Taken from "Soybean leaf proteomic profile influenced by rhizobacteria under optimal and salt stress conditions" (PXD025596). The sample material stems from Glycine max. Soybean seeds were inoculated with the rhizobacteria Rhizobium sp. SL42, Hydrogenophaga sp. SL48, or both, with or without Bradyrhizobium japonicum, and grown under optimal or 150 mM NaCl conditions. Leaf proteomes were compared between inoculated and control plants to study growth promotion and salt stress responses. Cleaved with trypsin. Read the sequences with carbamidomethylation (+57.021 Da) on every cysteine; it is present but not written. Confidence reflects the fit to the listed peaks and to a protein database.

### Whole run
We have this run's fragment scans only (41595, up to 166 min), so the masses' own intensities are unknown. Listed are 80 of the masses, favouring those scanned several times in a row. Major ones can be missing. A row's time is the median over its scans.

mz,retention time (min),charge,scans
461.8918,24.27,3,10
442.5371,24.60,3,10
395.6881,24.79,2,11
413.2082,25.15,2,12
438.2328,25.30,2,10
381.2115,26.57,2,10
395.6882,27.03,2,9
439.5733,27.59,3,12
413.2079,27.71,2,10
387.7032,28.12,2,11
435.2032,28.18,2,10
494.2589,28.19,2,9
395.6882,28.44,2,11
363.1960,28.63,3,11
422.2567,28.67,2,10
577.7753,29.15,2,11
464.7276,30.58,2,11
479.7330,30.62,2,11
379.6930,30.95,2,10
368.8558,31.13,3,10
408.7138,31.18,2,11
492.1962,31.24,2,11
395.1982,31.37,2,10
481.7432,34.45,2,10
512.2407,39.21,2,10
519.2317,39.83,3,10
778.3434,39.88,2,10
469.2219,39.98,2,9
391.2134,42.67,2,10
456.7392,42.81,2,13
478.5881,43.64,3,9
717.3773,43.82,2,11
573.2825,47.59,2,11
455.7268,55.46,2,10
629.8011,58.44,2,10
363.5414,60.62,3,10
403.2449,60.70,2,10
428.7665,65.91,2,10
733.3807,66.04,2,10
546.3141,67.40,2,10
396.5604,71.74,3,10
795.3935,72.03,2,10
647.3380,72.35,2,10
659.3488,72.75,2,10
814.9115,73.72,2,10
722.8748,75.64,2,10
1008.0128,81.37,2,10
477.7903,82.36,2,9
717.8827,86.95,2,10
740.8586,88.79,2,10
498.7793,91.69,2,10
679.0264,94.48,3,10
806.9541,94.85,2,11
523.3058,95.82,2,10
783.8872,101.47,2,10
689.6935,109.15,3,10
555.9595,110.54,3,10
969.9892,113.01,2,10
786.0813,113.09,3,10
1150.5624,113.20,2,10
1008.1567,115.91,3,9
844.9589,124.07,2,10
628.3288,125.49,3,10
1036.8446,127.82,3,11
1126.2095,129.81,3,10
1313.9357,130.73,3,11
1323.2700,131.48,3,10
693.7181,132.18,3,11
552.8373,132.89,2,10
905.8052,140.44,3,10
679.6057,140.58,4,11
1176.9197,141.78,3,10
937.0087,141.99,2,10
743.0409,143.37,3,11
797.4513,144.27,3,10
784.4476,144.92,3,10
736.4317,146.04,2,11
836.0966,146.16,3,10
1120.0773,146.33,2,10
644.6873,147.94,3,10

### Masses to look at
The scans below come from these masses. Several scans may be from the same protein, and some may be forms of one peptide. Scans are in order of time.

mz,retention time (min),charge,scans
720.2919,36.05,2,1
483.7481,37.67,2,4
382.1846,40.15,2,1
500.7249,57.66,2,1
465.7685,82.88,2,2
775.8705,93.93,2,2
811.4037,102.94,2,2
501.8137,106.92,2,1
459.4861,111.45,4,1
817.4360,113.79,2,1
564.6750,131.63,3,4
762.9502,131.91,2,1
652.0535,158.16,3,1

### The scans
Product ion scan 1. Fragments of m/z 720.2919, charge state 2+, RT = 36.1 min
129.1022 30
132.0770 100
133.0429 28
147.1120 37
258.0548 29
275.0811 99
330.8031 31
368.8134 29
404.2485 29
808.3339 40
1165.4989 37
Fragment ions:
  147.11 y1 +K
  404.25 y3 +KE
  1165.50 y9
  275.08 b2 +NC
  129.10 y1-H2O
  258.05 b2-NH3
  133.04 immonium C(cam)
Top hit: NCEDIDECKEK, probability 90%

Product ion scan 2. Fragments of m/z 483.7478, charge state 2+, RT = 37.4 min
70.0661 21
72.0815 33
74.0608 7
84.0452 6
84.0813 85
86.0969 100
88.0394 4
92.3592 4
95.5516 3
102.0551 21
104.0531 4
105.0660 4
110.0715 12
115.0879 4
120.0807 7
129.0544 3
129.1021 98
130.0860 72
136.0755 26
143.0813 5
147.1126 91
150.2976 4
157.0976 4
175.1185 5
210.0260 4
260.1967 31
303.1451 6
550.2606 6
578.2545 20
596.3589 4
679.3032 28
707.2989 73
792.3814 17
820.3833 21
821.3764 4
Fragment ions:
  147.11 y1 +K
  260.20 y2 +L
  578.25 b4
  707.30 b5 +E
  820.38 b6 +L
  129.10 y1-H2O
  130.09 y1-NH3
  303.15 b2-NH3
  550.26 a4
  679.30 a5
  84.05 immonium E-H2O
  84.08 immonium K-NH3
  86.10 immonium L/I
  102.06 immonium E
  136.08 immonium Y
Top hit: YREEELK, probability 55%

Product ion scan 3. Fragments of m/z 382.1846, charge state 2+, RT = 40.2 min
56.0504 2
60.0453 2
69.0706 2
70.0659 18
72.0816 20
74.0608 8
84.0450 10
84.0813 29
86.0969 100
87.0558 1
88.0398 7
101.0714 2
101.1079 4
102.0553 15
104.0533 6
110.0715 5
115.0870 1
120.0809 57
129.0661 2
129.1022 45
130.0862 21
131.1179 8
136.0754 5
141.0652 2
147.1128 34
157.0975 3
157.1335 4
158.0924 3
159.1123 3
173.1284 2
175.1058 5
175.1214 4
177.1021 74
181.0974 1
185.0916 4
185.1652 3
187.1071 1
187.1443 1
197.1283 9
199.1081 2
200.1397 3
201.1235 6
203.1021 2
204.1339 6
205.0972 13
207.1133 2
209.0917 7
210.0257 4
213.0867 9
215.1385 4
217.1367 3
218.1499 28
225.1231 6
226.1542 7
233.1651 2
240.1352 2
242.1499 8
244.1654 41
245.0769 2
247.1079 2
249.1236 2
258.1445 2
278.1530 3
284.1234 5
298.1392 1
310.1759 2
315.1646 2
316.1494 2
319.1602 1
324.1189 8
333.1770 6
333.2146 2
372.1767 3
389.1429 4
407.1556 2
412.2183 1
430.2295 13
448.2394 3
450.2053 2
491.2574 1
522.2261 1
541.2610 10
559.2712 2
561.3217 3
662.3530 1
Fragment ions:
  147.11 y1 +K
  218.15 y2 +A
  333.18 y3 +D
  430.23 y4 +P
  559.27 y5 +E
  205.10 b2 +GF
  129.10 y1-H2O
  130.09 y1-NH3
  200.14 y2-H2O
  201.12 y2-NH3
  315.16 y3-H2O
  316.15 y3-NH3
  412.22 y4-H2O
  541.26 y5-H2O
  177.10 a2
  284.12 int(PDA)
  70.07 immonium P
  84.05 immonium E-H2O
  84.08 immonium K-NH3
  88.04 immonium D
  101.11 immonium K
  102.06 immonium E
  120.08 immonium F
Top hit: GFEPDAK, probability 99%

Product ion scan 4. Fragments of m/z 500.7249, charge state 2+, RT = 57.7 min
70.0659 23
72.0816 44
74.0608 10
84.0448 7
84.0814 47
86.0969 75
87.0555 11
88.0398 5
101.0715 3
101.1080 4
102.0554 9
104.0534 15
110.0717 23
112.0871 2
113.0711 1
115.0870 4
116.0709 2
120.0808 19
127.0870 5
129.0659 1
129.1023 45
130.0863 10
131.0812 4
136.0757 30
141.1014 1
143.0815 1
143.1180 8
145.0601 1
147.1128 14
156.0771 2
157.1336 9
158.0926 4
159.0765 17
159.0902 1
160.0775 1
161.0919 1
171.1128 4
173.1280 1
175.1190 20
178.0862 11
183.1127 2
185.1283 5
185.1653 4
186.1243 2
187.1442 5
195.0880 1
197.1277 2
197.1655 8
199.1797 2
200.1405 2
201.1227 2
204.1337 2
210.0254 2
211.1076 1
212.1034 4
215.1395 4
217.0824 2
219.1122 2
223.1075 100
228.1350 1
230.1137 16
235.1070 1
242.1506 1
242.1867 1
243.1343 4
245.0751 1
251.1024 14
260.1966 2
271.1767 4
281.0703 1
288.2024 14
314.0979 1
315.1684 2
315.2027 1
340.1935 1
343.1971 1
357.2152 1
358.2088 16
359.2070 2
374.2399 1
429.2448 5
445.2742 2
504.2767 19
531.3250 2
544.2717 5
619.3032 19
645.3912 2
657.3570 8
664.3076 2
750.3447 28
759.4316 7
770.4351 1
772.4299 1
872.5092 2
Fragment ions:
  175.12 y1 +R
  288.20 y2 +I
  504.28 y4 +SE
  619.30 y5 +D
  750.34 y6 +M
  251.10 b2 +SY
  158.09 y1-NH3
  271.18 y2-NH3
  223.11 a2
  215.14 int(EI-CO)
  217.08 int(SE)
  243.13 int(EI)
  84.04 immonium E-H2O
  86.10 immonium L/I
  88.04 immonium D
  102.06 immonium E
  104.05 immonium M
  112.09 immonium R-NH3
  136.08 immonium Y
Top hit: SYMDSEIR, probability 99%
Likely also present: TGALLDAPGGK, charge 2, m/z 500.28; its peaks: y1 147.11, b2 159.08, y2 204.13, b3 230.11, b4 343.20, y4 358.21, y5 429.24, y6 544.27, y7 657.36, y8 770.44

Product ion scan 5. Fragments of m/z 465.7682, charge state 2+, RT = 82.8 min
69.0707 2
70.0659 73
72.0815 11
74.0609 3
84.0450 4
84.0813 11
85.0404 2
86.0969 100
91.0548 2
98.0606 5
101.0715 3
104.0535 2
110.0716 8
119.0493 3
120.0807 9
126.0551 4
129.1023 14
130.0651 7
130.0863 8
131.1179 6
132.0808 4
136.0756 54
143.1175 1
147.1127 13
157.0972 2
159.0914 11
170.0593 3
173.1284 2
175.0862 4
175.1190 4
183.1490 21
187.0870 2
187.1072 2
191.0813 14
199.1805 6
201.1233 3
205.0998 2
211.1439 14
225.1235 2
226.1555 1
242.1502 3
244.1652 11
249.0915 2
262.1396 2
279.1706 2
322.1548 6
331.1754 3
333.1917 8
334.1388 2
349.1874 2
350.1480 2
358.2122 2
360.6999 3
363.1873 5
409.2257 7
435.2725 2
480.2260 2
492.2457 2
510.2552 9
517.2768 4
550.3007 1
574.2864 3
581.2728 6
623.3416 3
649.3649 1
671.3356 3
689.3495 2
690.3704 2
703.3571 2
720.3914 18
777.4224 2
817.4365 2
Fragment ions:
  147.11 y1 +K
  262.14 y2 +D
  363.19 y3 +T
  510.26 y4 +F
  623.34 y5 +I
  720.39 y6 +P
  360.70 y6^2
  409.23 y7^2 +P
  211.14 b2 +IP
  129.10 y1-H2O
  130.09 y1-NH3
  492.25 y4-H2O
  183.15 a2
  358.21 int(PIF)
  574.29 int(PIFTD)
  671.34 int(PPIFTD)
  70.07 immonium P
  74.06 immonium T
  84.08 immonium K-NH3
  86.10 immonium L/I
  120.08 immonium F
Top hit: IPPIFTDK, probability 99%
Likely also present: LIQEHQVDFLR, charge 3, m/z 466.59; its peaks: y1 175.12, y3 435.27, y4 550.30, y5 649.36, y6 777.42

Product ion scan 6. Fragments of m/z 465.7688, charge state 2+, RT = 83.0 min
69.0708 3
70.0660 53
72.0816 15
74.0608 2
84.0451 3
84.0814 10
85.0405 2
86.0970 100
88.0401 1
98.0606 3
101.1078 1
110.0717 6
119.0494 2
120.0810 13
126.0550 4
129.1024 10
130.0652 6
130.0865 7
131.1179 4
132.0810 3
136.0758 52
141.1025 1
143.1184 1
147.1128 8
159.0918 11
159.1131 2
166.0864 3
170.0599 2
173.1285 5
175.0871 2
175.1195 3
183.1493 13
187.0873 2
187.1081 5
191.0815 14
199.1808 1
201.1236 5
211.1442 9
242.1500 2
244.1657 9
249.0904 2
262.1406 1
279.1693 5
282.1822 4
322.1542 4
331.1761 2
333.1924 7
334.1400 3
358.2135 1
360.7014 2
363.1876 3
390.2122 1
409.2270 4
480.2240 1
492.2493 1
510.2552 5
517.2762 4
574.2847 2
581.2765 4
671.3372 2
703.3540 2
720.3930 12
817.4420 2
The same precursor as scan 5 and at about the same time. The peaks in common include scan 5's b2, y1, y2, y3, y4, y6, y6^2 and y7^2.
Fragment ions:
  147.11 y1 +K
  262.14 y2 +D
  363.19 y3 +T
  510.26 y4 +F
  720.39 y6 +PI
  360.70 y6^2
  817.44 y7 +P
  409.23 y7^2
  211.14 b2 +IP
  129.10 y1-H2O
  130.09 y1-NH3
  492.25 y4-H2O
  183.15 a2
  358.21 int(PIF)
  574.28 int(PIFTD)
  671.34 int(PPIFTD)
  70.07 immonium P
  74.06 immonium T
  84.08 immonium K-NH3
  86.10 immonium L/I
  88.04 immonium D
  101.11 immonium K
  120.08 immonium F
Top hit: IPPIFTDK, probability 99%

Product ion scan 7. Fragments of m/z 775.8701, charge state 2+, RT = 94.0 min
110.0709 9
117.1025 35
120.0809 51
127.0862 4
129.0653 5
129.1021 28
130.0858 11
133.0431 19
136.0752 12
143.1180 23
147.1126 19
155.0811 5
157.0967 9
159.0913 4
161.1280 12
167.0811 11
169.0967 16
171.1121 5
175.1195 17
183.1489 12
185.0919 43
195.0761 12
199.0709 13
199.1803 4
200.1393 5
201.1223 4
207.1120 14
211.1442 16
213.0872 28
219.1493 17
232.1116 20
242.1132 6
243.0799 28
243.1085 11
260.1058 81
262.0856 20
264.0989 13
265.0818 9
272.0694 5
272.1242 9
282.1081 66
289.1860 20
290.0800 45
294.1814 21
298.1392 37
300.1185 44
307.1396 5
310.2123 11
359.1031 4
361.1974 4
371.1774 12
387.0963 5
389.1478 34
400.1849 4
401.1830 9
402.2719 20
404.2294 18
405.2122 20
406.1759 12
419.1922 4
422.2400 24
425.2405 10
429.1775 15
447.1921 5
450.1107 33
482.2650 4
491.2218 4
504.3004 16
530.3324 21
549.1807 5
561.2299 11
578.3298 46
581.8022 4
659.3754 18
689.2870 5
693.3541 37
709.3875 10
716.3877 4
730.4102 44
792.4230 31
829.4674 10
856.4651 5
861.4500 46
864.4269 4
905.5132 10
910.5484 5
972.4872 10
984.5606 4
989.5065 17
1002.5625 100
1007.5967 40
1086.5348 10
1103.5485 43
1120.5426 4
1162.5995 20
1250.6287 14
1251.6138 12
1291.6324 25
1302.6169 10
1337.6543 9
Fragment ions:
  147.11 y1 +K
  294.18 y2 +F
  422.24 y3 +Q
  578.33 y5 +GV
  693.35 y6 +D
  792.42 y7 +V
  905.51 y8 +L
  1002.56 y9 +P
  1162.60 y10 +C
  581.80 y10^2
  1291.63 y11 +E
  260.11 b2 +VC
  389.15 b3 +E
  549.18 b4 +C
  129.10 y1-H2O
  130.09 y1-NH3
  404.23 y3-H2O
  405.21 y3-NH3
  984.56 y9-H2O
  232.11 a2
  272.12 int(VDG)
  310.21 int(PLV)
  371.18 int(CPL)
  400.18 int(DGVQ)
  425.24 int(PLVD)
  450.11 int(CEC)
  482.27 int(PLVDG)
  120.08 immonium F
  133.04 immonium C(cam)
Top hit: VCECPLVDGVQFK, probability 99%

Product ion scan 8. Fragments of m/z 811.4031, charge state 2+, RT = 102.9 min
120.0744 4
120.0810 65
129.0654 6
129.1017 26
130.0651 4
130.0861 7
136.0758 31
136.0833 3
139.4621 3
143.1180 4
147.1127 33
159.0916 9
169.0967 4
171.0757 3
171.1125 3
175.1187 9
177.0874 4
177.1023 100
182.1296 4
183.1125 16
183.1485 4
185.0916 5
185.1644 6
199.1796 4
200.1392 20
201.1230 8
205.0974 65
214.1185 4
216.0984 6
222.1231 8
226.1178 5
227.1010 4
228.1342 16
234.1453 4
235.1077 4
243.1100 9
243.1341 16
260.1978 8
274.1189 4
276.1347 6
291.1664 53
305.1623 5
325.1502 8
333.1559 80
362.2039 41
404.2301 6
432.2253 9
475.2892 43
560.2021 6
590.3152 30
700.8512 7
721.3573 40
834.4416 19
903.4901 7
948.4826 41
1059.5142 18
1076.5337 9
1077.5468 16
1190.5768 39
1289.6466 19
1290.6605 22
Fragment ions:
  147.11 y1 +K
  234.15 y2 +S
  291.17 y3 +G
  362.20 y4 +A
  475.29 y5 +L
  590.32 y6 +D
  721.36 y7 +M
  834.44 y8 +L
  948.48 y9 +N
  1076.53 y10 +Q
  1190.58 y11 +N
  1289.65 y12 +V
  205.10 b2 +GF
  333.16 b3 +Q
  432.23 b4 +V
  129.10 y1-H2O
  130.09 y1-NH3
  1059.51 y10-NH3
  700.85 y13-NH3^2
  177.10 a2
  305.16 a3
  404.23 a4
  129.07 int(AG)
  200.14 int(QV-CO)
  214.12 int(VN)
  216.10 int(AGS)
  228.13 int(QV)
  243.11 int(NQ)
  276.13 int(FQ)
  120.08 immonium F
  1290.66 y12+i
Top hit: GFQVNQNLMDLAGSK, probability 99%

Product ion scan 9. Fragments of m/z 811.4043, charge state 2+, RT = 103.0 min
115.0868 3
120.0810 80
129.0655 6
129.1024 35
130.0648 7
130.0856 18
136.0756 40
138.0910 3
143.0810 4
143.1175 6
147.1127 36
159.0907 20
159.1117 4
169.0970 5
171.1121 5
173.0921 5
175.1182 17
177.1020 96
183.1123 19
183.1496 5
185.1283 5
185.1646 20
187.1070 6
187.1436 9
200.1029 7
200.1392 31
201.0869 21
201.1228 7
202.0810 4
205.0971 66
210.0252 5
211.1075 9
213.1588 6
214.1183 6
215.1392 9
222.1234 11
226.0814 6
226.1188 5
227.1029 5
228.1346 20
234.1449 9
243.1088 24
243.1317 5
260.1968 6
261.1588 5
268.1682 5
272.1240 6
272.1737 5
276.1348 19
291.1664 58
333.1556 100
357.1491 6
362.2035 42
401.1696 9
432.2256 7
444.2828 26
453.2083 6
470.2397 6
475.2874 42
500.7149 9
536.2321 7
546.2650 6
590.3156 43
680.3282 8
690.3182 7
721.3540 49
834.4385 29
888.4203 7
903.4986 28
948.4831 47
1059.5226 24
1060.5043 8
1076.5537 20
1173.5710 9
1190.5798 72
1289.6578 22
The same precursor as scan 8 and at about the same time. Shared peaks include that scan's y4, y5, y6, y7, y8, y9, y11 and y12.
Fragment ions:
  147.11 y1 +K
  234.14 y2 +S
  291.17 y3 +G
  362.20 y4 +A
  475.29 y5 +L
  590.32 y6 +D
  721.35 y7 +M
  834.44 y8 +L
  948.48 y9 +N
  1190.58 y11 +NQ
  1289.66 y12 +V
  205.10 b2 +GF
  333.16 b3 +Q
  432.23 b4 +V
  546.27 b5 +N
  129.10 y1-H2O
  130.09 y1-NH3
  1059.52 y10-NH3
  177.10 a2
  129.07 int(AG)
  185.13 int(LA)
  200.14 int(QV-CO)
  214.12 int(VN)
  228.13 int(QV)
  243.11 int(NQ)
  276.13 int(FQ)
  357.15 int(NQN)
  120.08 immonium F
Top hit: GFQVNQNLMDLAGSK, probability 99%

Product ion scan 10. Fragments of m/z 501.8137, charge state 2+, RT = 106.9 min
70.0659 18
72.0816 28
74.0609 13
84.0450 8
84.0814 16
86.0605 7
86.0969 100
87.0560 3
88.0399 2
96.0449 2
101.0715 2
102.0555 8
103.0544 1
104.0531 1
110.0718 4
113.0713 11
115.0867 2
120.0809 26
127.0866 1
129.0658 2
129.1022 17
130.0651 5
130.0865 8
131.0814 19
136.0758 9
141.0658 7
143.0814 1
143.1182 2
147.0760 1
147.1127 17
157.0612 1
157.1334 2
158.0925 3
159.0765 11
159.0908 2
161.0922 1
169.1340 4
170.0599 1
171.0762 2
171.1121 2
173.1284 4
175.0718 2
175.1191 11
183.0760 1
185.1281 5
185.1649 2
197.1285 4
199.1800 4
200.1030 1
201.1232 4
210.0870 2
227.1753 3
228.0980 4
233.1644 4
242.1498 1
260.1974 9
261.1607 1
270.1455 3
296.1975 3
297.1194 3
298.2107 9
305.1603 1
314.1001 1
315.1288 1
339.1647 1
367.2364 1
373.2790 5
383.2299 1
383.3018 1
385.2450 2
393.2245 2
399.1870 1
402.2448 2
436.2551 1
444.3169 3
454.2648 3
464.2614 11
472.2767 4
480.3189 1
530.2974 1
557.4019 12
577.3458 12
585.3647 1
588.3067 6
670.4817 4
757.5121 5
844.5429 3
Fragment ions:
  147.11 y1 +K
  260.20 y2 +I
  373.28 y3 +L
  444.32 y4 +A
  557.40 y5 +L
  670.48 y6 +I
  757.51 y7 +S
  844.54 y8 +S
  159.08 b2 +GT
  129.10 y1-H2O
  130.09 y1-NH3
  141.07 b2-H2O
  228.10 b3-H2O
  315.13 b4-H2O
  131.08 a2
  298.21 int(ILA)
  385.25 int(SILA)
  74.06 immonium T
  84.08 immonium K-NH3
  86.10 immonium L/I
Top hit: GTSSILALIK, probability 99%

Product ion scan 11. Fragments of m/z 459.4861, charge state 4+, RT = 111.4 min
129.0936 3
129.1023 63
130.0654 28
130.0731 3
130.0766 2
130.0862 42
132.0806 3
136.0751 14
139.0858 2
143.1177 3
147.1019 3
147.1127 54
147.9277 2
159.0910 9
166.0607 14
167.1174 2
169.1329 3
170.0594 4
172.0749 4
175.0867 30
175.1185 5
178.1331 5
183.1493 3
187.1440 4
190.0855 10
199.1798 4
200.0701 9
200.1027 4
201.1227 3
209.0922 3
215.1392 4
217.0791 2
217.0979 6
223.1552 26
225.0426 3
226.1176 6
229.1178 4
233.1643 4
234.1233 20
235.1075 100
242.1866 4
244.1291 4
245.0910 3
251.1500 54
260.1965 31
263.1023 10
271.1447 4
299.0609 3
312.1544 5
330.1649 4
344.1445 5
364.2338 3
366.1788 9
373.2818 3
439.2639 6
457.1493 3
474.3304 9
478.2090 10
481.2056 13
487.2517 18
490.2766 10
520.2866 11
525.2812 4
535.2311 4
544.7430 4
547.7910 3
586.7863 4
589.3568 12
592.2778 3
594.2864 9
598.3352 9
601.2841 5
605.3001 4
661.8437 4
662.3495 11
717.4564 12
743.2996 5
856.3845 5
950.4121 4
Fragment ions:
  147.11 y1 +K
  260.20 y2 +L
  373.28 y3 +I
  187.14 y3^2
  474.33 y4 +T
  589.36 y5 +D
  717.46 y6 +K
  490.28 y8^2 +FD
  547.79 y9^2 +D
  605.30 y10^2 +D
  661.84 y11^2 +L
  487.25 y12^3 +H
  263.10 b2 +DF
  856.38 b7
  129.10 y1-H2O
  130.09 y1-NH3
  242.19 y2-H2O
  245.09 b2-H2O
  235.11 a2
  312.15 int(DTI-H2O)
  330.16 int(DTI)
  344.14 int(LDD)
  364.23 int(LHL)
  366.18 int(HLD)
  481.21 int(HLDD)
Top hit: DFLHLDDFDKDTILK, probability 99%

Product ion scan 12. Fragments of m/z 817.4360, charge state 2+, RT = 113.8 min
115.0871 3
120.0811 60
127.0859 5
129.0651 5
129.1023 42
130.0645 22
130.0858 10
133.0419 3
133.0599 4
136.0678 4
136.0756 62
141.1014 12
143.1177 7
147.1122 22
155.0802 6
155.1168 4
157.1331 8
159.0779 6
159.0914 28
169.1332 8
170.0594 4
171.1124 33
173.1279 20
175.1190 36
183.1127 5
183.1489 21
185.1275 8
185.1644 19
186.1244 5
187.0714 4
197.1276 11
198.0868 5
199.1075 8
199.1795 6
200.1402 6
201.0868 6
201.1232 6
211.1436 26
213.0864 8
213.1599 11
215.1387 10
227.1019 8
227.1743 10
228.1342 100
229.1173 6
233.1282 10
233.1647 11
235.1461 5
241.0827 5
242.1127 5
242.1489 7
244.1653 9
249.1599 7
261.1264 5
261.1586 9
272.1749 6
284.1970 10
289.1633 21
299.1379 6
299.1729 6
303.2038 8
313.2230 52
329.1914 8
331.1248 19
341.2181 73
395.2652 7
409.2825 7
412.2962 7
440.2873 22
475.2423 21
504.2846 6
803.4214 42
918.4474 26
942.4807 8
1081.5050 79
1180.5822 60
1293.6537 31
Fragment ions:
  175.12 y1 +R
  289.16 y3 +GG
  475.24 y4 +W
  803.42 y7 +NTL
  918.45 y8 +D
  1081.51 y9 +Y
  1180.58 y10 +V
  1293.65 y11 +L
  171.11 b2 +IG
  228.13 b3 +G
  341.22 b4 +L
  143.12 a2
  200.14 a3
  313.22 a4
  185.16 int(LV-CO)
  197.13 int(TL-H2O)
  199.18 int(LL-CO)
  213.16 int(LV)
  215.14 int(TL)
  227.17 int(LL)
  284.20 int(GLL)
  331.12 int(DNT)
  136.08 immonium Y
  159.09 immonium W
Top hit: IGGLLVYDNTLWGGR, probability 99%

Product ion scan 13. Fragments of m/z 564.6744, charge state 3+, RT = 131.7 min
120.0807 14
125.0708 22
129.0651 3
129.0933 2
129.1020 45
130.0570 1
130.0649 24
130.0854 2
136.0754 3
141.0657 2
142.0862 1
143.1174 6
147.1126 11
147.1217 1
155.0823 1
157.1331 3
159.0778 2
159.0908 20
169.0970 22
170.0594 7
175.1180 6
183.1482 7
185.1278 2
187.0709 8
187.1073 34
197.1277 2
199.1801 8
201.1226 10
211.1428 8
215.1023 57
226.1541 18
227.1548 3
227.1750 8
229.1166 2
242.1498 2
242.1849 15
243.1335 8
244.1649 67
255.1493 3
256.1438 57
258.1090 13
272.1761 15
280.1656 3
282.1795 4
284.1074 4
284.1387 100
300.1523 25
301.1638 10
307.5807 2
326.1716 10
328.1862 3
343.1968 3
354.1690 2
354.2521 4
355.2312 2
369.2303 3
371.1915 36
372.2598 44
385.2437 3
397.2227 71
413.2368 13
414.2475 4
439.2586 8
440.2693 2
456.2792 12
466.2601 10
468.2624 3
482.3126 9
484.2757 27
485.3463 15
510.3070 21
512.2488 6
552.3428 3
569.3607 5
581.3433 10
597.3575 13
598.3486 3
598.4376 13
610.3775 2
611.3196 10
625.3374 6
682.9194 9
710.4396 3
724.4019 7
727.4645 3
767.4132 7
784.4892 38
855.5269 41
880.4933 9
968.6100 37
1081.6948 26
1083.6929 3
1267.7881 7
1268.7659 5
Fragment ions:
  147.11 y1 +K
  244.16 y2 +P
  372.26 y3 +K
  485.35 y4 +I
  727.46 y6 +EL
  784.49 y7 +G
  855.53 y8 +A
  968.61 y9 +L
  1081.69 y10 +L
  1267.79 y11 +W
  682.92 y12^2 +P
  215.10 b2 +VD
  328.19 b3 +L
  611.32 b5 +PW
  724.40 b6 +L
  129.10 y1-H2O
  130.09 y1-NH3
  226.15 y2-H2O
  354.25 y3-H2O
  355.23 y3-NH3
  710.44 y6-NH3
  187.11 a2
  242.15 int(LAG)
  258.11 int(AGE)
  300.15 int(GEL)
  326.17 int(DLP)
  371.19 int(LAGE)
  397.22 int(LPW)
  413.24 int(GELI)
  510.31 int(LPWL)
  512.25 int(DLPW)
  581.34 int(PWLLA)
  159.09 immonium W
  227.15 y2-H2O+i
Top hit: VDLPWLLAGELIKPK, probability 99%

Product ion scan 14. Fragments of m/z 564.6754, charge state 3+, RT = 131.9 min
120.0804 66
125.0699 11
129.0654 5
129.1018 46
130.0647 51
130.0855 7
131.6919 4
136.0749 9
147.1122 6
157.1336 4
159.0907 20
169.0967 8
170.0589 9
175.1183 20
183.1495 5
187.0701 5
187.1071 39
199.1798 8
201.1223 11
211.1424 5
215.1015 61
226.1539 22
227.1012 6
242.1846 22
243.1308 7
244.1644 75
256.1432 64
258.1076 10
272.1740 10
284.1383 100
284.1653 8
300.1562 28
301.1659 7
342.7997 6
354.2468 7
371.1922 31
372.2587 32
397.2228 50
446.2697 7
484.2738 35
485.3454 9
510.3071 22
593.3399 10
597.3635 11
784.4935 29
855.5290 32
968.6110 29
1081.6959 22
Same precursor as scan 13 and at about the same time. The peaks in common include that scan's y1, y2, y3, y4, y7, y8, y9 and y10.
Fragment ions:
  147.11 y1 +K
  244.16 y2 +P
  372.26 y3 +K
  485.35 y4 +I
  784.49 y7 +GEL
  855.53 y8 +A
  968.61 y9 +L
  1081.70 y10 +L
  215.10 b2 +VD
  129.10 y1-H2O
  130.09 y1-NH3
  226.15 y2-H2O
  354.25 y3-H2O
  187.11 a2
  258.11 int(AGE)
  300.16 int(GEL)
  371.19 int(LAGE)
  397.22 int(LPW)
  510.31 int(LPWL)
  159.09 immonium W
Top hit: VDLPWLLAGELIKPK, probability 99%

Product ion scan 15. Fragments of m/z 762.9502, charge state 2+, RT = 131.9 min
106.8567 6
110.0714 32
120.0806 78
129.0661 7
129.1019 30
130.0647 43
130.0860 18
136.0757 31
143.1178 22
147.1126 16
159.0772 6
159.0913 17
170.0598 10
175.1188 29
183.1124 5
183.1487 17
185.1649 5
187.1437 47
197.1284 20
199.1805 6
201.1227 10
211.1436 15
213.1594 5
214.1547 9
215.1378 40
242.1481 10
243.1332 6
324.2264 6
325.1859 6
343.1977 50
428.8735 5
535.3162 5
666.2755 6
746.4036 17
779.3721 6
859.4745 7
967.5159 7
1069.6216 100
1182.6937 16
Fragment ions:
  175.12 y1 +R
  746.40 y6
  859.47 y7 +L
  1069.62 y9 +PL
  535.32 y9^2
  1182.69 y10 +L
  215.14 b2 +TL
  343.20 b3 +Q
  197.13 b2-H2O
  325.19 b3-H2O
  187.14 a2
  183.11 int(SI-H2O)
  183.15 int(LP-CO)
  201.12 int(SI)
  211.14 int(LP)
  214.15 int(LQ-CO)
  242.15 int(LQ)
  243.13 int(LE)
  324.23 int(LPL)
Top hit: TLQLPLLLESIER, probability 99%

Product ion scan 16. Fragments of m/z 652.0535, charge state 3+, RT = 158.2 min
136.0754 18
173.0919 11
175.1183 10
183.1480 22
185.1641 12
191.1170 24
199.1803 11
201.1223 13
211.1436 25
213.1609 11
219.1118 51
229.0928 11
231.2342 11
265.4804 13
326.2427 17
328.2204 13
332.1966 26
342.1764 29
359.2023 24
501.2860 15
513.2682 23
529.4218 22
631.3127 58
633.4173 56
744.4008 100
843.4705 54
Fragment ions:
  175.12 y1 +R
  359.20 y3 +PS
  631.31 y6 +SNA
  744.40 y7 +L
  843.47 y8 +V
  219.11 b2 +AF
  332.20 b3 +L
  342.18 y3-NH3
  191.12 a2
  185.16 int(LV-CO)
  201.12 int(LS)
  213.16 int(LV)
  229.09 int(NN)
  326.24 int(LLV)
Top hit: AFLLVLLNNLVLSNAPSR, probability 90%

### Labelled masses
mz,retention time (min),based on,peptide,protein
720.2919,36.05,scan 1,NCEDIDECKEK,EGF-like domain-containing protein (I1LEE5)
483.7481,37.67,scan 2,YREEELK (uncertain),"LOX1.5 (or a close relative), if the peptide is right"
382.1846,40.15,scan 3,GFEPDAK,ornithine carbamoyltransferase (A0A368UI50)
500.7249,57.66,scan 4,SYMDSEIR,EGF-like domain-containing protein (I1LEE5)
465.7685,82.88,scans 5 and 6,IPPIFTDK,Tyrosinase copper-binding domain-containing protein (K7L2P1)
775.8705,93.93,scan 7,VCECPLVDGVQFK,EGF-like domain-containing protein (I1LEE5)
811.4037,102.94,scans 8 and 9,GFQVNQNLMDLAGSK,ornithine carbamoyltransferase (A0A368UI50)
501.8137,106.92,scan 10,GTSSILALIK,"Histidine--tRNA ligase, cytoplasmic (K7KRK6)"
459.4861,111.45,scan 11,DFLHLDDFDKDTILK,ornithine carbamoyltransferase (A0A368UI50)
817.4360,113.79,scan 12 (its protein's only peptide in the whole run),IGGLLVYDNTLWGGR,Caffeoyl-CoA O-methyltransferase (I1J4D5) (rests on one peptide)
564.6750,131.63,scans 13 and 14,VDLPWLLAGELIKPK,Tyrosinase copper-binding domain-containing protein (K7L2P1)
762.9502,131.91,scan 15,TLQLPLLLESIER,Tyrosinase copper-binding domain-containing protein (K7L2P1)
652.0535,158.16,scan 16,AFLLVLLNNLVLSNAPSR,"Histidine--tRNA ligase, cytoplasmic (K7KRK6)"

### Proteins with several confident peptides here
- Scans 1, 4 and 7: 3 peptides of EGF-like domain-containing protein (LOC100803958, I1LEE5). These scans cover residues 448-460, 516-526 and 600-607 of its 631 residues.
- Scans 3, 8, 9 and 11: 3 peptides of ornithine carbamoyltransferase (LOC100796780, A0A368UI50). These scans cover residues 57-71, 238-244 and 296-310 of its 358 residues.
- Scans 5, 6, 13, 14 and 15: 3 peptides of Tyrosinase copper-binding domain-containing protein (LOC100801754, K7L2P1). These scans cover residues 233-240, 431-445 and 462-474 of its 604 residues.
- Scans 10 and 16: 2 peptides of Histidine--tRNA ligase, cytoplasmic (LOC100809535, K7KRK6). These scans cover residues 68-85 and 368-377 of its 864 residues.